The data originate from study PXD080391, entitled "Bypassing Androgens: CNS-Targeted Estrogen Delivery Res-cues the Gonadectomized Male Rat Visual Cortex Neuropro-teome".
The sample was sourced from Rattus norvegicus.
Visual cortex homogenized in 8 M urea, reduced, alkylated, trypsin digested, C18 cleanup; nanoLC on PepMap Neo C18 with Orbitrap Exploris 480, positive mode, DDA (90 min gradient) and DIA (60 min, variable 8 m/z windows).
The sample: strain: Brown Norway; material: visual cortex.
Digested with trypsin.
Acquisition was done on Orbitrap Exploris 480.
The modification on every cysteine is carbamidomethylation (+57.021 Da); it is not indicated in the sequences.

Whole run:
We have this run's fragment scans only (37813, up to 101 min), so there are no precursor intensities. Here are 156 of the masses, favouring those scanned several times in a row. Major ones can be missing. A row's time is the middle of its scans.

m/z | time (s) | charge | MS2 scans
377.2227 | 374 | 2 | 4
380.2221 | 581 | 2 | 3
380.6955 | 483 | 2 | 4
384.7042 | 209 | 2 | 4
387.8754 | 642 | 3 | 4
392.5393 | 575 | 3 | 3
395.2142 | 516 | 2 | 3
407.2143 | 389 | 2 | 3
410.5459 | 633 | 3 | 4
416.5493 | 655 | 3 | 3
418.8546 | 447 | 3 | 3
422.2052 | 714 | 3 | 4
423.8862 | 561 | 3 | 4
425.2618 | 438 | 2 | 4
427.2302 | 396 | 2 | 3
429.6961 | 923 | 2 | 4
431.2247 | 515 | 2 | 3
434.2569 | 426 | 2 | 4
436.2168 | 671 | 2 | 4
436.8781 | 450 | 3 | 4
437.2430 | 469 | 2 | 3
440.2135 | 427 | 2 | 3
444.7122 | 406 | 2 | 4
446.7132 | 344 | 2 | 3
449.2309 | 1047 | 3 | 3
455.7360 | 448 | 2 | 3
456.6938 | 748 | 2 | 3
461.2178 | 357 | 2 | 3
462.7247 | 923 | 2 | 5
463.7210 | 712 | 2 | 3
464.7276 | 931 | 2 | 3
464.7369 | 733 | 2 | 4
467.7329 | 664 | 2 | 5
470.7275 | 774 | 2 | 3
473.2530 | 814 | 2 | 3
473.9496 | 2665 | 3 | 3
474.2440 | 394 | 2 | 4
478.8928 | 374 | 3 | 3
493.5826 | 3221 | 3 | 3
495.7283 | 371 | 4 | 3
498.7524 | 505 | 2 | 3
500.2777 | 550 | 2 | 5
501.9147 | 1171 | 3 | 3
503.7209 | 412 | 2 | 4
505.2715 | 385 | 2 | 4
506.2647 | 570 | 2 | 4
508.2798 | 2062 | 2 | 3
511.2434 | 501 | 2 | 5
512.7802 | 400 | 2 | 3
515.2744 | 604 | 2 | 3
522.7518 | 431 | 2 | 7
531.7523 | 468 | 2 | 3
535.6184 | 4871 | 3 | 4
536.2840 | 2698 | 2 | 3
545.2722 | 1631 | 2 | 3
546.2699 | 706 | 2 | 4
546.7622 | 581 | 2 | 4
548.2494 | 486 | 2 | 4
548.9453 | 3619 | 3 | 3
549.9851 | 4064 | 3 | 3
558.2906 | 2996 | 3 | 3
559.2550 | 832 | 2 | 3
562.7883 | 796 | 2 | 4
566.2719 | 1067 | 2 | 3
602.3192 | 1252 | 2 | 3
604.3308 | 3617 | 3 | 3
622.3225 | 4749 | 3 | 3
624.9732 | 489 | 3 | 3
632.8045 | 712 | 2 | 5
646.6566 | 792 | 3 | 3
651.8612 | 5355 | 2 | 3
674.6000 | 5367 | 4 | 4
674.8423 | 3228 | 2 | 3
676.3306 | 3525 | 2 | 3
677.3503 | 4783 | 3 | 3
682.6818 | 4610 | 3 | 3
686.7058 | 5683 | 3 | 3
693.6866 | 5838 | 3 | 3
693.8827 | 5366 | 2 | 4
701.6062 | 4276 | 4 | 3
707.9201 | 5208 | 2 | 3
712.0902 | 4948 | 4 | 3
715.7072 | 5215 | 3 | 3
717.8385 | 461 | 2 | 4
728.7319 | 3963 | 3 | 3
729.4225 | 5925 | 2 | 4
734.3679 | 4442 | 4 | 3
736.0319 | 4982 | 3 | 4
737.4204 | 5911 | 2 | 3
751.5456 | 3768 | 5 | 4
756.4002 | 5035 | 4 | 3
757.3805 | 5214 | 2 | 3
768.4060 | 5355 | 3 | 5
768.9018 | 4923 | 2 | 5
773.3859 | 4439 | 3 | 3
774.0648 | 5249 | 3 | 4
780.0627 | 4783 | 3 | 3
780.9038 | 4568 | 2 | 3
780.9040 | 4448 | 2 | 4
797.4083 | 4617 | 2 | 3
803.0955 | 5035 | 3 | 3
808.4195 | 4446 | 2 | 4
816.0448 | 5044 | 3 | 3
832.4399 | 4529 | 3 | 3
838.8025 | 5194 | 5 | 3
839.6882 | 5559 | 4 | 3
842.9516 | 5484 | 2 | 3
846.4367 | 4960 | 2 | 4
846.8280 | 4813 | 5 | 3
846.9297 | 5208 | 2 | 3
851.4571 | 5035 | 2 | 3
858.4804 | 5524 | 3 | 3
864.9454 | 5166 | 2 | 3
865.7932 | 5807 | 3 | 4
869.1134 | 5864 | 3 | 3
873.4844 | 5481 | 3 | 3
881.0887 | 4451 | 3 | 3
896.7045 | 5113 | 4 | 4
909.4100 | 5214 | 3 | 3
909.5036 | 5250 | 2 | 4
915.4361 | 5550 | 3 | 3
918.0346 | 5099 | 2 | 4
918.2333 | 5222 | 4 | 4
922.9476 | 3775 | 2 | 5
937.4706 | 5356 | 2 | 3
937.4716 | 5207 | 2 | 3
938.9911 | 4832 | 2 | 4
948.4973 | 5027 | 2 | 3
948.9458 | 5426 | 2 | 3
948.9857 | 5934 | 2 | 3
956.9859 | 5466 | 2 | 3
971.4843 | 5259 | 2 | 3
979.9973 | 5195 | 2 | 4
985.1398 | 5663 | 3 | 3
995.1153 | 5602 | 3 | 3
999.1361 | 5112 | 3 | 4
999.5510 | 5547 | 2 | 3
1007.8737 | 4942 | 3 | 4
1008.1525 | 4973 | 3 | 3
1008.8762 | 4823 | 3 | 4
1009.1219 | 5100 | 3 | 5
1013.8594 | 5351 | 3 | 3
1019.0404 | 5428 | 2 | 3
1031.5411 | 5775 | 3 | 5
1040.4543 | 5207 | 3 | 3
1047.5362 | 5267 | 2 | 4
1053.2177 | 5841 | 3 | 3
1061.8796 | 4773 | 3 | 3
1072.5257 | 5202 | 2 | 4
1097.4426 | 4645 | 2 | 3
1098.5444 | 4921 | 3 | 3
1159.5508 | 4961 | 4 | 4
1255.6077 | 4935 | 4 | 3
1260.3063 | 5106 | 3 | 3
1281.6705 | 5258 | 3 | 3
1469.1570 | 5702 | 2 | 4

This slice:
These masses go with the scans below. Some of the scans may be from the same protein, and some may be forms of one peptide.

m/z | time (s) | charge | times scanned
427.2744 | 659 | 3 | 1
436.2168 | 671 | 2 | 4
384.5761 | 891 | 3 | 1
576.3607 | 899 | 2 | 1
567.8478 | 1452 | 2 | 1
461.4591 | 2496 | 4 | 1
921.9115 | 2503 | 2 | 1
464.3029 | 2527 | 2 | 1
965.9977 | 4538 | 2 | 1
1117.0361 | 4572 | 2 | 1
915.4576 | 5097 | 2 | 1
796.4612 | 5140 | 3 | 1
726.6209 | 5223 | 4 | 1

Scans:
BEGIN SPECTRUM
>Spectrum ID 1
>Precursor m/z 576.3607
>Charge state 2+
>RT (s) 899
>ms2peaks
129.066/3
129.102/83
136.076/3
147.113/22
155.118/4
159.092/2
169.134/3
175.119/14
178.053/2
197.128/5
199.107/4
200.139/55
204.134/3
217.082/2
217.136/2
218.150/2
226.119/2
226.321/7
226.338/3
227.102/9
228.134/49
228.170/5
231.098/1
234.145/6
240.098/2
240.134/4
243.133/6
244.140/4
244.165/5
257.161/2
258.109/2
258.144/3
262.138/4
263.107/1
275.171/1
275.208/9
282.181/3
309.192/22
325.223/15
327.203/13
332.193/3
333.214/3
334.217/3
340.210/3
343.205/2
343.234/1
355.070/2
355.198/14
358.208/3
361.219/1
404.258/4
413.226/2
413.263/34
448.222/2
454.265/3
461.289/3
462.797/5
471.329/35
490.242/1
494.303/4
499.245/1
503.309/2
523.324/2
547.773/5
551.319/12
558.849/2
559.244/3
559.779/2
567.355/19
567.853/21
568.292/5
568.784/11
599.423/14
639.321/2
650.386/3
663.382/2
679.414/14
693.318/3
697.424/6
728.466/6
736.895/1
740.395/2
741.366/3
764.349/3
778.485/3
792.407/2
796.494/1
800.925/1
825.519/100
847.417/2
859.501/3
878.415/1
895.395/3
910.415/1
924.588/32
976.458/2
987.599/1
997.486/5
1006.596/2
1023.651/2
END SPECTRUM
Rank 1: QVVPEKPVKK
Confidence in the match: very high
Ion assignments:
  129.10 y1-H2O+
  147.11 y1+
  169.13 VP-CO internal
  197.13 VP internal
  199.11 PE-CO internal
  200.14 a2+
  227.10 PE internal
  228.13 b2+
  228.17 VK internal
  240.13 EK-H2O internal
  258.14 EK internal
  275.21 y2+
  309.19 b3-H2O+
  325.22 KPV internal
  327.20 b3+
  332.19 b6-H2O++
  355.20 PEK internal
  404.26 y7-H2O++
  413.26 y7++
  454.27 VPEK internal
  462.80 y8++
  471.33 y4+
  494.30 b9-H2O++
  503.31 b9++
  551.32 PEKPV internal
  567.36 prec-H2O++
  567.85 prec-NH3++
  599.42 y5+
  663.38 b6-H2O+
  679.41 PEKPVK internal
  728.47 y6+
  825.52 y7+
  859.50 b8-H2O+
  924.59 y8+
  987.60 b9-H2O+
  1023.65 y9+
Probably co-isolated: RPFNPEHTR, 2+, precursor 577.30. Ions: y1+ 175.12, y3+ 413.23, y5+ 639.32, b6+ 741.37, y8+ 997.49

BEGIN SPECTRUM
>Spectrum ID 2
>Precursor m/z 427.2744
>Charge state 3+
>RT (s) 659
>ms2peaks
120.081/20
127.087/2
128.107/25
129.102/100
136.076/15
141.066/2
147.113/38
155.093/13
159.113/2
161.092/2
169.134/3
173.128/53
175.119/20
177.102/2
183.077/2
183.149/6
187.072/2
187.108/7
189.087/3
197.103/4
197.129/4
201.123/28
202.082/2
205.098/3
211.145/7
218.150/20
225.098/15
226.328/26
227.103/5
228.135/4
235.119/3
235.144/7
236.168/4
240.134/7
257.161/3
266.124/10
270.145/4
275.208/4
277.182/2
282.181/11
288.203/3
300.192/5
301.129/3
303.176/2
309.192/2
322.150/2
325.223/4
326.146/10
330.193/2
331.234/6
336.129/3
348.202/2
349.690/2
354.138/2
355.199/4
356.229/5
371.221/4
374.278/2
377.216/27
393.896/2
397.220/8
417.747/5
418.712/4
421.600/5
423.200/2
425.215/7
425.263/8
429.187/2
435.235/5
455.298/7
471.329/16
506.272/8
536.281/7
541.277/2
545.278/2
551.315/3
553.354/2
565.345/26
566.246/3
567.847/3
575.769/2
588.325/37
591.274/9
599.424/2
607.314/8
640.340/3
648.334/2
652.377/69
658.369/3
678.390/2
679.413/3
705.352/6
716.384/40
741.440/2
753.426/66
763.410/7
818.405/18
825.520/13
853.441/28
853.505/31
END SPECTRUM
Compared with scan 1, this peptide measures about 128.09 Da heavier. The peaks in common include that scan's y1+, y2+, y4+, y5+ and y7+. Moved by the same mass: scan 1's b2+ to 356.23 (b3+ here), b3+ to 455.30 (b4+ here).
Rank 1: KQVVPEKPVKK
Confidence in the match: high
Ion assignments:
  120.08 b2-H2O++
  129.10 y1-H2O+
  147.11 y1+
  236.17 y4++
  240.13 b2-NH3+
  257.16 b2+
  275.21 y2+
  356.23 b3+
  374.28 y3+
  421.60 prec-NH3+++
  455.30 b4+
  471.33 y4+
  567.85 y10-NH3++
  599.42 y5+
  825.52 y7+

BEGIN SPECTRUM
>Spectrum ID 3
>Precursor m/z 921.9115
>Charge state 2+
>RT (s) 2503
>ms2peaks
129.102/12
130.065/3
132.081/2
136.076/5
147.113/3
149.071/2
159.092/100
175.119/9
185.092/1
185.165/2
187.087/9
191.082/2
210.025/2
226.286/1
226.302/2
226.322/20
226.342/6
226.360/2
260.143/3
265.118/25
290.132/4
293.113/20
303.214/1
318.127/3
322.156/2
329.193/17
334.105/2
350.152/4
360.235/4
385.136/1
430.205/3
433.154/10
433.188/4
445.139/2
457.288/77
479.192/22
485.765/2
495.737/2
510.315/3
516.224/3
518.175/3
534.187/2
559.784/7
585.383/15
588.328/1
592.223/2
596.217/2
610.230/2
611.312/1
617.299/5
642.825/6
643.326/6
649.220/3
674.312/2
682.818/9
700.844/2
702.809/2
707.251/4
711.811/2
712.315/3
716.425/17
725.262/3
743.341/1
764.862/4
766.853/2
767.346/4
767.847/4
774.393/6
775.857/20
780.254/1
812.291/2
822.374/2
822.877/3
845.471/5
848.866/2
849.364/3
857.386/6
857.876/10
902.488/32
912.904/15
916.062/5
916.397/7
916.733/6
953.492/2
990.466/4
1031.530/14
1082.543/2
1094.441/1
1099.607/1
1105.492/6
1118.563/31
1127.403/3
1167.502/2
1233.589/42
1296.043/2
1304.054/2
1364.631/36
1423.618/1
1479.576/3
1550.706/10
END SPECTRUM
Rank 1: EYWMDSEGEMKPGRK
Confidence in the match: very high
Ion assignments:
  129.10 y1-H2O+
  136.08 imm. Y
  147.11 y1+
  159.09 imm. W
  260.14 MK internal
  265.12 a2+
  290.13 WM-CO internal
  293.11 b2+
  303.21 y2+
  318.13 WM internal
  322.16 YW-CO internal
  334.11 MDS internal
  350.15 YW internal
  360.24 y3+
  433.15 WMD internal
  457.29 y4+
  479.19 b3+
  559.78 y10++
  585.38 y5+
  592.22 b4-H2O+
  596.22 YWMD internal
  610.23 b4+
  617.30 y11++
  674.31 y12-NH3++
  682.82 y12++
  707.25 b5-H2O+
  716.43 y6+
  725.26 b5+
  766.85 y13-H2O++
  767.35 y13-NH3++
  767.85 y13-NH3++ isotope
  775.86 y13++
  812.29 b6+
  845.47 y7+
  848.87 b14++
  849.36 b14++ isotope
  857.39 y14++
  902.49 y8+
  912.90 prec-H2O++
  1031.53 y9+
  1118.56 y10+
  1127.40 b9+
  1233.59 y11+
  1364.63 y12+
  1550.71 y13+

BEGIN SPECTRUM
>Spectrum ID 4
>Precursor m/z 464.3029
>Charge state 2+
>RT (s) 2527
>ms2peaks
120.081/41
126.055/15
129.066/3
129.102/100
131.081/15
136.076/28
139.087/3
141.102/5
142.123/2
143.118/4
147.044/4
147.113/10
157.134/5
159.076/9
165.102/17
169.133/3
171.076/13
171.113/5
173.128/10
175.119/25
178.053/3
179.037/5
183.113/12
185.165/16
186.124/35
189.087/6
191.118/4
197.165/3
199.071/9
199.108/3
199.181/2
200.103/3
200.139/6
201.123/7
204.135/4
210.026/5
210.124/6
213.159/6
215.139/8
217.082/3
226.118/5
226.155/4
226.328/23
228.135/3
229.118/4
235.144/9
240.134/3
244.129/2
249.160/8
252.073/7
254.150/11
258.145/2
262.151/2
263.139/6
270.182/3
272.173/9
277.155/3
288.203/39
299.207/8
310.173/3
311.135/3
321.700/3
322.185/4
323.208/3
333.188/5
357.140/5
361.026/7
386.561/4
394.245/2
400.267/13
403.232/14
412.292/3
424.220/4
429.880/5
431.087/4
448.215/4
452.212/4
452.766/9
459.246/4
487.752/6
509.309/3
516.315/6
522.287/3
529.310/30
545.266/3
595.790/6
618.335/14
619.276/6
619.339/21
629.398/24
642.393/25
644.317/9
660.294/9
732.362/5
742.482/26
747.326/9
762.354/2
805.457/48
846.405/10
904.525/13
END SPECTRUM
Rank 1: GKILIDIR
Confidence in the match: very high
Ion assignments:
  175.12 y1+
  186.12 b2+
  288.20 y2+
  299.21 b3+
  403.23 y3+
  412.29 b4+
  516.32 y4+
  629.40 y5+
  742.48 y6+
Probably co-isolated: ESGTLVYIEKPR, 3+, precursor 464.59. Ions: b2+ 217.08, y2+ 272.17, y3+ 400.27, y4+ 529.31, y5+ 642.39, y6+ 805.46, y7+ 904.53

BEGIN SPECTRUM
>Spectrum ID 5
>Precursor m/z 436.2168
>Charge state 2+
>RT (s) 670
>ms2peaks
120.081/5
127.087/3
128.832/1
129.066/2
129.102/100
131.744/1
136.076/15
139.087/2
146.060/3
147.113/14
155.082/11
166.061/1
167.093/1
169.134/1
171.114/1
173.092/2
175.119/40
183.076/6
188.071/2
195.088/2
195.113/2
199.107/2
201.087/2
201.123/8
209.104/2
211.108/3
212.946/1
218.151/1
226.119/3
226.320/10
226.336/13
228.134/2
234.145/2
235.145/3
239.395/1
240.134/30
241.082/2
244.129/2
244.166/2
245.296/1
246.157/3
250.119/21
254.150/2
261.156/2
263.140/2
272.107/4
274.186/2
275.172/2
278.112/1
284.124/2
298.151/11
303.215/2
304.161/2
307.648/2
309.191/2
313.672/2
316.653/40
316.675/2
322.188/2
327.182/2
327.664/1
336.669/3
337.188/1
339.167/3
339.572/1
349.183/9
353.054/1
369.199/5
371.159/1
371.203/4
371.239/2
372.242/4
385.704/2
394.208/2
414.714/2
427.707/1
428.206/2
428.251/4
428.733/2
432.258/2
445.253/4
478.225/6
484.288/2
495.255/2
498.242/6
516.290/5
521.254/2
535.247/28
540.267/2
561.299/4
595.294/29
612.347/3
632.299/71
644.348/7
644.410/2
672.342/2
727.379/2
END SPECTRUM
Rank 1: (pyro)-QKPGESSR
Confidence in the match: high
Ion assignments:
  175.12 y1+
  240.13 b2+
  284.12 PGE internal
  307.65 y6-H2O++
  309.19 a3+
  316.65 y6++
  337.19 b3+
  349.18 y3+
  371.16 PGES internal
  394.21 b4+
  427.71 prec-NH3++
  478.23 y4+
  535.25 y5+
  632.30 y6+

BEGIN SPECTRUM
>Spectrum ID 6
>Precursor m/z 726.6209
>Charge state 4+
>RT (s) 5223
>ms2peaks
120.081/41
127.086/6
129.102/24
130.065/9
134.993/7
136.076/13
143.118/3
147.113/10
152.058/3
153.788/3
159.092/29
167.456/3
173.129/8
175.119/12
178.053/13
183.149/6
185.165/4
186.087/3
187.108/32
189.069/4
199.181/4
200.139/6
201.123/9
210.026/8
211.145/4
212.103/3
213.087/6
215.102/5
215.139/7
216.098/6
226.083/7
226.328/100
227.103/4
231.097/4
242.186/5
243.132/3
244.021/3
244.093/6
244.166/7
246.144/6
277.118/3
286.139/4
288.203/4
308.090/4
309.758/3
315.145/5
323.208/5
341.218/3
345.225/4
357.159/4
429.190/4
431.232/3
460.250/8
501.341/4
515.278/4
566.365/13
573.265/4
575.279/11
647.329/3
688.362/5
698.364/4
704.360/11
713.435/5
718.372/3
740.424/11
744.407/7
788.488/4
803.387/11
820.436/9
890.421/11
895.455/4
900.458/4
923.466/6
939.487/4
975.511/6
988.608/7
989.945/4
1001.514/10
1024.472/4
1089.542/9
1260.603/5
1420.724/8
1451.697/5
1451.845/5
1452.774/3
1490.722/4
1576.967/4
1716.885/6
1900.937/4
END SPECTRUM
Rank 1: KGISLNMEQWSQLKEQISDIDDAVR
Confidence in the match: very high
Ion assignments:
  159.09 imm. W
  175.12 y1+
  345.23 y3+
  460.25 y4+
  575.28 y5+
  688.36 y6+
  744.41 b7+
  803.39 y7+
  890.42 y8+
  1001.51 b9+
  1260.60 y11+
  1716.89 y15+
  1900.94 b16+
Probably co-isolated: CPVPELLGGPSVFIFPPKPK, 3+, precursor 727.07. Ions: y1+ 147.11, y2+ 244.17, b3+ 357.16, y5+ 566.37, y6+ 713.44, b9+ 923.47

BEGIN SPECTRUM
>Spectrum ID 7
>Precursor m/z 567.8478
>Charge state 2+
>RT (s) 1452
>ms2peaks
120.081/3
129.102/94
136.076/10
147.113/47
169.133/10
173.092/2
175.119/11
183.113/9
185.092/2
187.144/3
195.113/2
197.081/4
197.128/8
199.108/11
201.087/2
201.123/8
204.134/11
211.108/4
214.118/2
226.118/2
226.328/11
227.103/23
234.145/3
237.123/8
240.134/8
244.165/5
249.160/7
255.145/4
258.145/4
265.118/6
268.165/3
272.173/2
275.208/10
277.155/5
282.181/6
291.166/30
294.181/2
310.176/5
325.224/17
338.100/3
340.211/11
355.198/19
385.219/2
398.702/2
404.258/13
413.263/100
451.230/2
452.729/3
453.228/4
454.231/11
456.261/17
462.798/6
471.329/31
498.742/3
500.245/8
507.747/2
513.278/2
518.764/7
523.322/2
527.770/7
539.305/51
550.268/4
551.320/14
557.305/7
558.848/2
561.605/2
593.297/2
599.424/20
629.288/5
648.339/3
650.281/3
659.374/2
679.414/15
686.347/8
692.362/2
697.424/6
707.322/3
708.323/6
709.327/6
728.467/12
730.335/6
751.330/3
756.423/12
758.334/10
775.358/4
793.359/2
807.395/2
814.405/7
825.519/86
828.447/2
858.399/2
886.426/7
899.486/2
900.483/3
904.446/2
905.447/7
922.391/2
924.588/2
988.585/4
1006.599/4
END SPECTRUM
Compared with scan 1, this peptide measures about 17.03 Da lighter. Shared peaks include scan 1's y2+, y4+, y5+, y6+, y7+, y7++, y8+ and y8++. Shifted by that mass: that scan's b2+ to 211.11, b3+ to 310.18.
Rank 1: (pyro)-QVVPEKPVKK
Confidence in the match: very high
Ion assignments:
  129.10 y1-H2O+
  147.11 y1+
  183.11 a2+
  211.11 b2+
  275.21 y2+
  282.18 a3+
  310.18 b3+
  325.22 KPV internal
  355.20 PEK internal
  404.26 y7-H2O++
  413.26 y7++
  462.80 y8++
  471.33 y4+
  551.32 PEKPV internal
  558.85 prec-H2O++
  599.42 y5+
  679.41 PEKPVK internal
  728.47 y6+
  825.52 y7+
  924.59 y8+
  988.59 b9+

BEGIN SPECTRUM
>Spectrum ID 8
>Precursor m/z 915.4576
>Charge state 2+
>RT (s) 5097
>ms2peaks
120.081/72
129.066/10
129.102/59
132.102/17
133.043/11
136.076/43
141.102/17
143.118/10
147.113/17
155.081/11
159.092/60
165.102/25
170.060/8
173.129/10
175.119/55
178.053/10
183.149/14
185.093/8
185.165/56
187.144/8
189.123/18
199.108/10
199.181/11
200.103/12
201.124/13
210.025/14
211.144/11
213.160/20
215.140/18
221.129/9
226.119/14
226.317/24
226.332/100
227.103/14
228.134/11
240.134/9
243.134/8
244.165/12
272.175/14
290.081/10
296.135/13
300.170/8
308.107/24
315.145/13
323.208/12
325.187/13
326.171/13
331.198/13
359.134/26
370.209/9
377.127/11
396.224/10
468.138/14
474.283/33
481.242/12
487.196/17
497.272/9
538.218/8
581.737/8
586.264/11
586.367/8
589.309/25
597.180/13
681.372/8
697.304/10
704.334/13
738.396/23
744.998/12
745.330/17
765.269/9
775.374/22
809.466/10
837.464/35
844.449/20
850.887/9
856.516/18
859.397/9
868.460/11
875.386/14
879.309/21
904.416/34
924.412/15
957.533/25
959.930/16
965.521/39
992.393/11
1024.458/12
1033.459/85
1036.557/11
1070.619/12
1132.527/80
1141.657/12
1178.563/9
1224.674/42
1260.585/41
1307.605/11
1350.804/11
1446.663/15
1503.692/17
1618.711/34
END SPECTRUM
Rank 1: no confident match

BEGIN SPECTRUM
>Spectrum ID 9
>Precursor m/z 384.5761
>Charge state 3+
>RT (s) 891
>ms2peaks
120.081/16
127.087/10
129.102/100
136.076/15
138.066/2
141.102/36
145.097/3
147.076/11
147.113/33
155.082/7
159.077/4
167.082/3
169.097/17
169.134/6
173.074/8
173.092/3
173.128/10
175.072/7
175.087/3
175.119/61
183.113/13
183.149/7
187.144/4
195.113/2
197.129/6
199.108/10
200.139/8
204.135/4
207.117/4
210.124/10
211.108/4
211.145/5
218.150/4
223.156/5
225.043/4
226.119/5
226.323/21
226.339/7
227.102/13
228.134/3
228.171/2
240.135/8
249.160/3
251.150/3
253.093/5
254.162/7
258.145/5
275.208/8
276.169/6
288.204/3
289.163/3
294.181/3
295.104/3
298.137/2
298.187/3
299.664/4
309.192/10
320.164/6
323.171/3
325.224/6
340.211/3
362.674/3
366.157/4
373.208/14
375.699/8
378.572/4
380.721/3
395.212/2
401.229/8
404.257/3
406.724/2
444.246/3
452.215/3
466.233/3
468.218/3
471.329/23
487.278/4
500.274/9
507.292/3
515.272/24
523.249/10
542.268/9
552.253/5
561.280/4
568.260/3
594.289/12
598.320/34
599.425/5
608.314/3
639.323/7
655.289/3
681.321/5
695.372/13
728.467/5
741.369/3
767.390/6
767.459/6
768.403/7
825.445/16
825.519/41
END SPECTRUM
The same neutral mass as scan 1, at another charge and at about the same time. The peaks in common include that scan's b2+, y1+, y2+, y4+, y5+, y6+ and y7+.
Rank 1: QVVPEKPVKK
Confidence in the match: very high
Ion assignments:
  129.10 y1-H2O+
  147.11 y1+
  200.14 a2+
  210.12 b2-H2O+
  211.11 b2-NH3+
  228.13 b2+
  275.21 y2+
  309.19 b3-H2O+
  378.57 prec-H2O+++
  380.72 b7-H2O++
  404.26 y7-H2O++
  471.33 y4+
  599.43 y5+
  728.47 y6+
  825.52 y7+
Probably co-isolated: RPFNPEHTR, 3+, precursor 385.20. Ions: y1+ 175.12, b2+ 254.16, y2+ 276.17, b3+ 401.23, b4+ 515.27, y4+ 542.27, y5+ 639.32, b6+ 741.37

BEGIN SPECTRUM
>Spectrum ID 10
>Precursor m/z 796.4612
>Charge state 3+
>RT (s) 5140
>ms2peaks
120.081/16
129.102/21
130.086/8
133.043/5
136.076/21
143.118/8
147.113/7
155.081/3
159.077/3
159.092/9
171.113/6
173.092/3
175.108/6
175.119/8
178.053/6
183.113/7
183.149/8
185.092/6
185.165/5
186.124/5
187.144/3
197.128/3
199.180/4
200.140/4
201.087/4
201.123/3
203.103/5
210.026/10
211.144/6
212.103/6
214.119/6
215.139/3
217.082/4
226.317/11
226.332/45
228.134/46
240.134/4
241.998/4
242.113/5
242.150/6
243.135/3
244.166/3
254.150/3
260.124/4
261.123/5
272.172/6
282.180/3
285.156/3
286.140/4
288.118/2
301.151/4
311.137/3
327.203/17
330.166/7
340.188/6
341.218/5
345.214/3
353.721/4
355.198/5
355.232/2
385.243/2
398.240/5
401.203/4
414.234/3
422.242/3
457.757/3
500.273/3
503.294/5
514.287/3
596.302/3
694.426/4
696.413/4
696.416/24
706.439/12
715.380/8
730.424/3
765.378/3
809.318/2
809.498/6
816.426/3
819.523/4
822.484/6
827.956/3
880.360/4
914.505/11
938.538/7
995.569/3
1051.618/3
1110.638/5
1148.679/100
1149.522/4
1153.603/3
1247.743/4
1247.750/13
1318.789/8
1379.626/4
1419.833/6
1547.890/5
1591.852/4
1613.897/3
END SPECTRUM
Rank 1: LNVASELIQTAVPLELPQAKPR
Confidence in the match: very high
Ion assignments:
  175.12 y1+
  200.14 a2+
  228.13 b2+
  272.17 y2+
  285.16 NVA internal
  288.12 ASE internal
  301.15 QTA internal
  327.20 b3+
  330.17 SEL internal
  340.19 PLE internal
  355.23 LIQ internal
  398.24 b4+
  401.20 ASEL internal
  414.23 IQTA internal
  596.30 b6-H2O+
  696.42 y6+
  809.50 y7+
  938.54 y8+
  995.57 y18++
  1051.62 y9+
  1148.68 y10+
  1247.75 y11+
  1318.79 y12+
  1419.83 y13+
  1547.89 y14+
Probably co-isolated: DVAWAPSIGLPTSTIASCSQDGR, 3+, precursor 797.05. Ions: b3+ 286.14, y7+ 809.32, y8+ 880.36, y13+ 1379.63

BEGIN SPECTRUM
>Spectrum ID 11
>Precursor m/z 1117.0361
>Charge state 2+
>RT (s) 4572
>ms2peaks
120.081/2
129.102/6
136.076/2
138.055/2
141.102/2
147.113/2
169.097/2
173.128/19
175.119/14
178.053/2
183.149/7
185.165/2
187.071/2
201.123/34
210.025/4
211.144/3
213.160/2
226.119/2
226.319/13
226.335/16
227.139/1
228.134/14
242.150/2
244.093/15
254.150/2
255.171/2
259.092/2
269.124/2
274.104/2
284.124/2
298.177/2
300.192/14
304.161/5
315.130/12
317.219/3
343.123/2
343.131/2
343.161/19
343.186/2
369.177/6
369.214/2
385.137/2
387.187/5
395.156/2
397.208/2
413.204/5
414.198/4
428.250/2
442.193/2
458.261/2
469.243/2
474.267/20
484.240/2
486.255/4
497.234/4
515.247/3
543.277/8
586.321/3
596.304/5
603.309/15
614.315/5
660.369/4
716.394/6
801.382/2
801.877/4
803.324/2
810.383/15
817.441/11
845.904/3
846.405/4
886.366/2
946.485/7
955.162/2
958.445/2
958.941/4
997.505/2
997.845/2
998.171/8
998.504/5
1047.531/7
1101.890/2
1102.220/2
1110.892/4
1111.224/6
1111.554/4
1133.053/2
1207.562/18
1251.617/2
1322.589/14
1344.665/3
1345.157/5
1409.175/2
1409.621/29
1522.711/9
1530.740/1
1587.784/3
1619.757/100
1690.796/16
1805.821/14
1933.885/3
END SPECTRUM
Rank 1: SLVQDAPLSDCTETIEGLER
Confidence in the match: very high
Ion assignments:
  141.10 AP-CO internal
  169.10 AP internal
  173.13 a2+
  175.12 y1+
  183.15 PL-CO internal
  185.17 LV-CO internal
  187.07 DA internal
  201.12 b2+
  211.14 PL internal
  213.16 LV internal
  228.13 VQ internal
  244.09 QD internal
  284.12 DAP internal
  298.18 PLS internal
  300.19 b3+
  304.16 y2+
  315.13 QDA internal
  343.16 VQD internal
  369.21 APLS internal
  397.21 DAPL internal
  413.20 PLSD internal
  414.20 VQDA internal
  428.25 b4+
  474.27 y4+
  543.28 b5+
  586.32 a6+
  596.30 b6-H2O+
  603.31 y5+
  614.32 b6+
  716.39 y6+
  801.38 y14-H2O++
  801.88 y14-NH3++
  810.38 y14++
  817.44 y7+
  845.90 y15++
  846.41 y15++ isotope
  946.49 y8+
  958.45 y17-H2O++
  958.94 y17-H2O++ isotope
  1047.53 y9+
  1207.56 y10+
  1322.59 y11+
  1409.62 y12+
  1522.71 y13+
  1619.76 y14+
  1690.80 y15+
  1805.82 y16+
  1933.89 y17+

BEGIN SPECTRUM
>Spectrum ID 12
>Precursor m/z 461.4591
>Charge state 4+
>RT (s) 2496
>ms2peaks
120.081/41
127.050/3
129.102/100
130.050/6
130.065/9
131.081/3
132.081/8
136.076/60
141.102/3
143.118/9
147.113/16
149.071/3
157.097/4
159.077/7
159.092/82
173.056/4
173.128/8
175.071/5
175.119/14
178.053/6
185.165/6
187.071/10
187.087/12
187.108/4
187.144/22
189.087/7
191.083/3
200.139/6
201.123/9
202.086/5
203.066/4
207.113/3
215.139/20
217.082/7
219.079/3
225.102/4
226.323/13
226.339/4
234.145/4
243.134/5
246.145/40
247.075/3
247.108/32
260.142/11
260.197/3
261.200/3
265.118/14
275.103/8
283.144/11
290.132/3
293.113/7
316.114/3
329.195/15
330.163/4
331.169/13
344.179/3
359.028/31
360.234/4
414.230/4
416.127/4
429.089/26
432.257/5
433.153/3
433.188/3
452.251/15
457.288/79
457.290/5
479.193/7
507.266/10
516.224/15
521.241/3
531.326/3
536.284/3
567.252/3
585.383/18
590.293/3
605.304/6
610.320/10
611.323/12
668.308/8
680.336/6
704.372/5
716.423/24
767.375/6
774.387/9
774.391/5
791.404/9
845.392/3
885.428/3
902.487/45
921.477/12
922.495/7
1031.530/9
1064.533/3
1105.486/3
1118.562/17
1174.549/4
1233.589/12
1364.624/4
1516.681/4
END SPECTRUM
The same neutral mass as scan 3, in a different charge state and at about the same time. The peaks in common include scan 3's y4+, y5+, y6+, y8+, y9+, y10+, y11+ and y12+.
Rank 1: EYWMDSEGEMKPGRK
Confidence in the match: very high
Ion assignments:
  129.10 y1-H2O+
  136.08 imm. Y
  147.11 y1+
  159.09 imm. W
  265.12 a2+
  275.10 b2-H2O+
  293.11 b2+
  316.11 EGE internal
  360.23 y3+
  414.23 y7-H2O++
  433.15 WMD internal
  457.29 y4+
  479.19 b3+
  507.27 y9-H2O++
  585.38 y5+
  716.42 y6+
  902.49 y8+
  1031.53 y9+
  1118.56 y10+
  1233.59 y11+
  1364.62 y12+

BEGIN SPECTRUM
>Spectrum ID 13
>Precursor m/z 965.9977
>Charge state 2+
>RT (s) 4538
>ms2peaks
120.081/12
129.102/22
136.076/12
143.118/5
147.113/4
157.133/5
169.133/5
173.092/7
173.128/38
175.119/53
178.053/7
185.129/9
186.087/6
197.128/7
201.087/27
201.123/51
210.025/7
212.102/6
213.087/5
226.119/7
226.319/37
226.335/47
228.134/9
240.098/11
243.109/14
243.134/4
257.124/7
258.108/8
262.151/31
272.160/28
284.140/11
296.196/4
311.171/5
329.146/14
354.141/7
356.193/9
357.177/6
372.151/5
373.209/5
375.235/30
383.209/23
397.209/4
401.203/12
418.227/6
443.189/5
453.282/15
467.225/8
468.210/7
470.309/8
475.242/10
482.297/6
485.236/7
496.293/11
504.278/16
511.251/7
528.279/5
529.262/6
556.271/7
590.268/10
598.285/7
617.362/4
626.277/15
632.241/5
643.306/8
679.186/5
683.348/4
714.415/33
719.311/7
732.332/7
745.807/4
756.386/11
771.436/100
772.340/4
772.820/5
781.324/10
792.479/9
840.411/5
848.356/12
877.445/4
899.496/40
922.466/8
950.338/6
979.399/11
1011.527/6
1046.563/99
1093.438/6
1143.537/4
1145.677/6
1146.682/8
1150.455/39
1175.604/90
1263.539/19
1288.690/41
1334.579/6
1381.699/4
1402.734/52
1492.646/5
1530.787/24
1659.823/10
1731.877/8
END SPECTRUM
Rank 1: SLAEQNLEFQGPLEISR
Confidence in the match: very high
Ion assignments:
  120.08 imm. F
  157.13 LA-CO internal
  173.09 AE-CO internal
  173.13 a2+
  175.12 y1+
  185.13 LA internal
  186.09 QG internal
  201.09 AE internal
  201.12 b2+
  228.13 NL internal
  240.10 EQ-H2O internal
  243.11 QN internal
  243.13 LE internal
  258.11 EQ internal
  262.15 y2+
  272.16 b3+
  329.15 AEQ internal
  354.14 EQN-H2O internal
  356.19 QNL internal
  357.18 NLE internal
  372.15 EQN internal
  373.21 a4+
  375.24 y3+
  397.21 GPLE internal
  401.20 b4+
  443.19 AEQN internal
  485.24 EQNL internal
  504.28 y4+
  511.25 b5-H2O+
  529.26 b5+
  617.36 y5+
  626.28 b6-NH3+
  643.31 b6+
  714.42 y6+
  756.39 b7+
  771.44 y7+
  899.50 y8+
  1046.56 y9+
  1143.54 b10-NH3+
  1175.60 y10+
  1288.69 y11+
  1402.73 y12+
  1530.79 y13+
  1659.82 y14+

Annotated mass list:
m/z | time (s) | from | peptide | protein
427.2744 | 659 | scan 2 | KQVVPEKPVKK | Sub1
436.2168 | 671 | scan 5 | (pyro)-QKPGESSR | Sub1
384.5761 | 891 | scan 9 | QVVPEKPVKK | Sub1
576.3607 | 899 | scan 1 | QVVPEKPVKK | Sub1
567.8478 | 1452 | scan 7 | (pyro)-QVVPEKPVKK | Sub1
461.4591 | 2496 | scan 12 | EYWMDSEGEMKPGRK | Sub1
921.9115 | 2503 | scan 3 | EYWMDSEGEMKPGRK | Sub1
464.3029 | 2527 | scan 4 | GKILIDIR | Sub1
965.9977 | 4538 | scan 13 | SLAEQNLEFQGPLEISR | Vps37c
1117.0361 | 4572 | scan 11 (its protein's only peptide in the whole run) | SLVQDAPLSDCTETIEGLER | Add1 (rests on one peptide)
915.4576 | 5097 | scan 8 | unassigned | -
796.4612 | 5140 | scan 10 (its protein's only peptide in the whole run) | LNVASELIQTAVPLELPQAKPR | Aven (rests on one peptide)
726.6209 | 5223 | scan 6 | KGISLNMEQWSQLKEQISDIDDAVR | Sub1

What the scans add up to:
- Scans 1, 2, 3, 4, 5, 6, 7, 9 and 12: 6 peptides of Activated RNA polymerase II transcriptional coactivator p15 (Sub1, Q63396). These scans cover residues 29-47 and 79-125 of its 127 residues.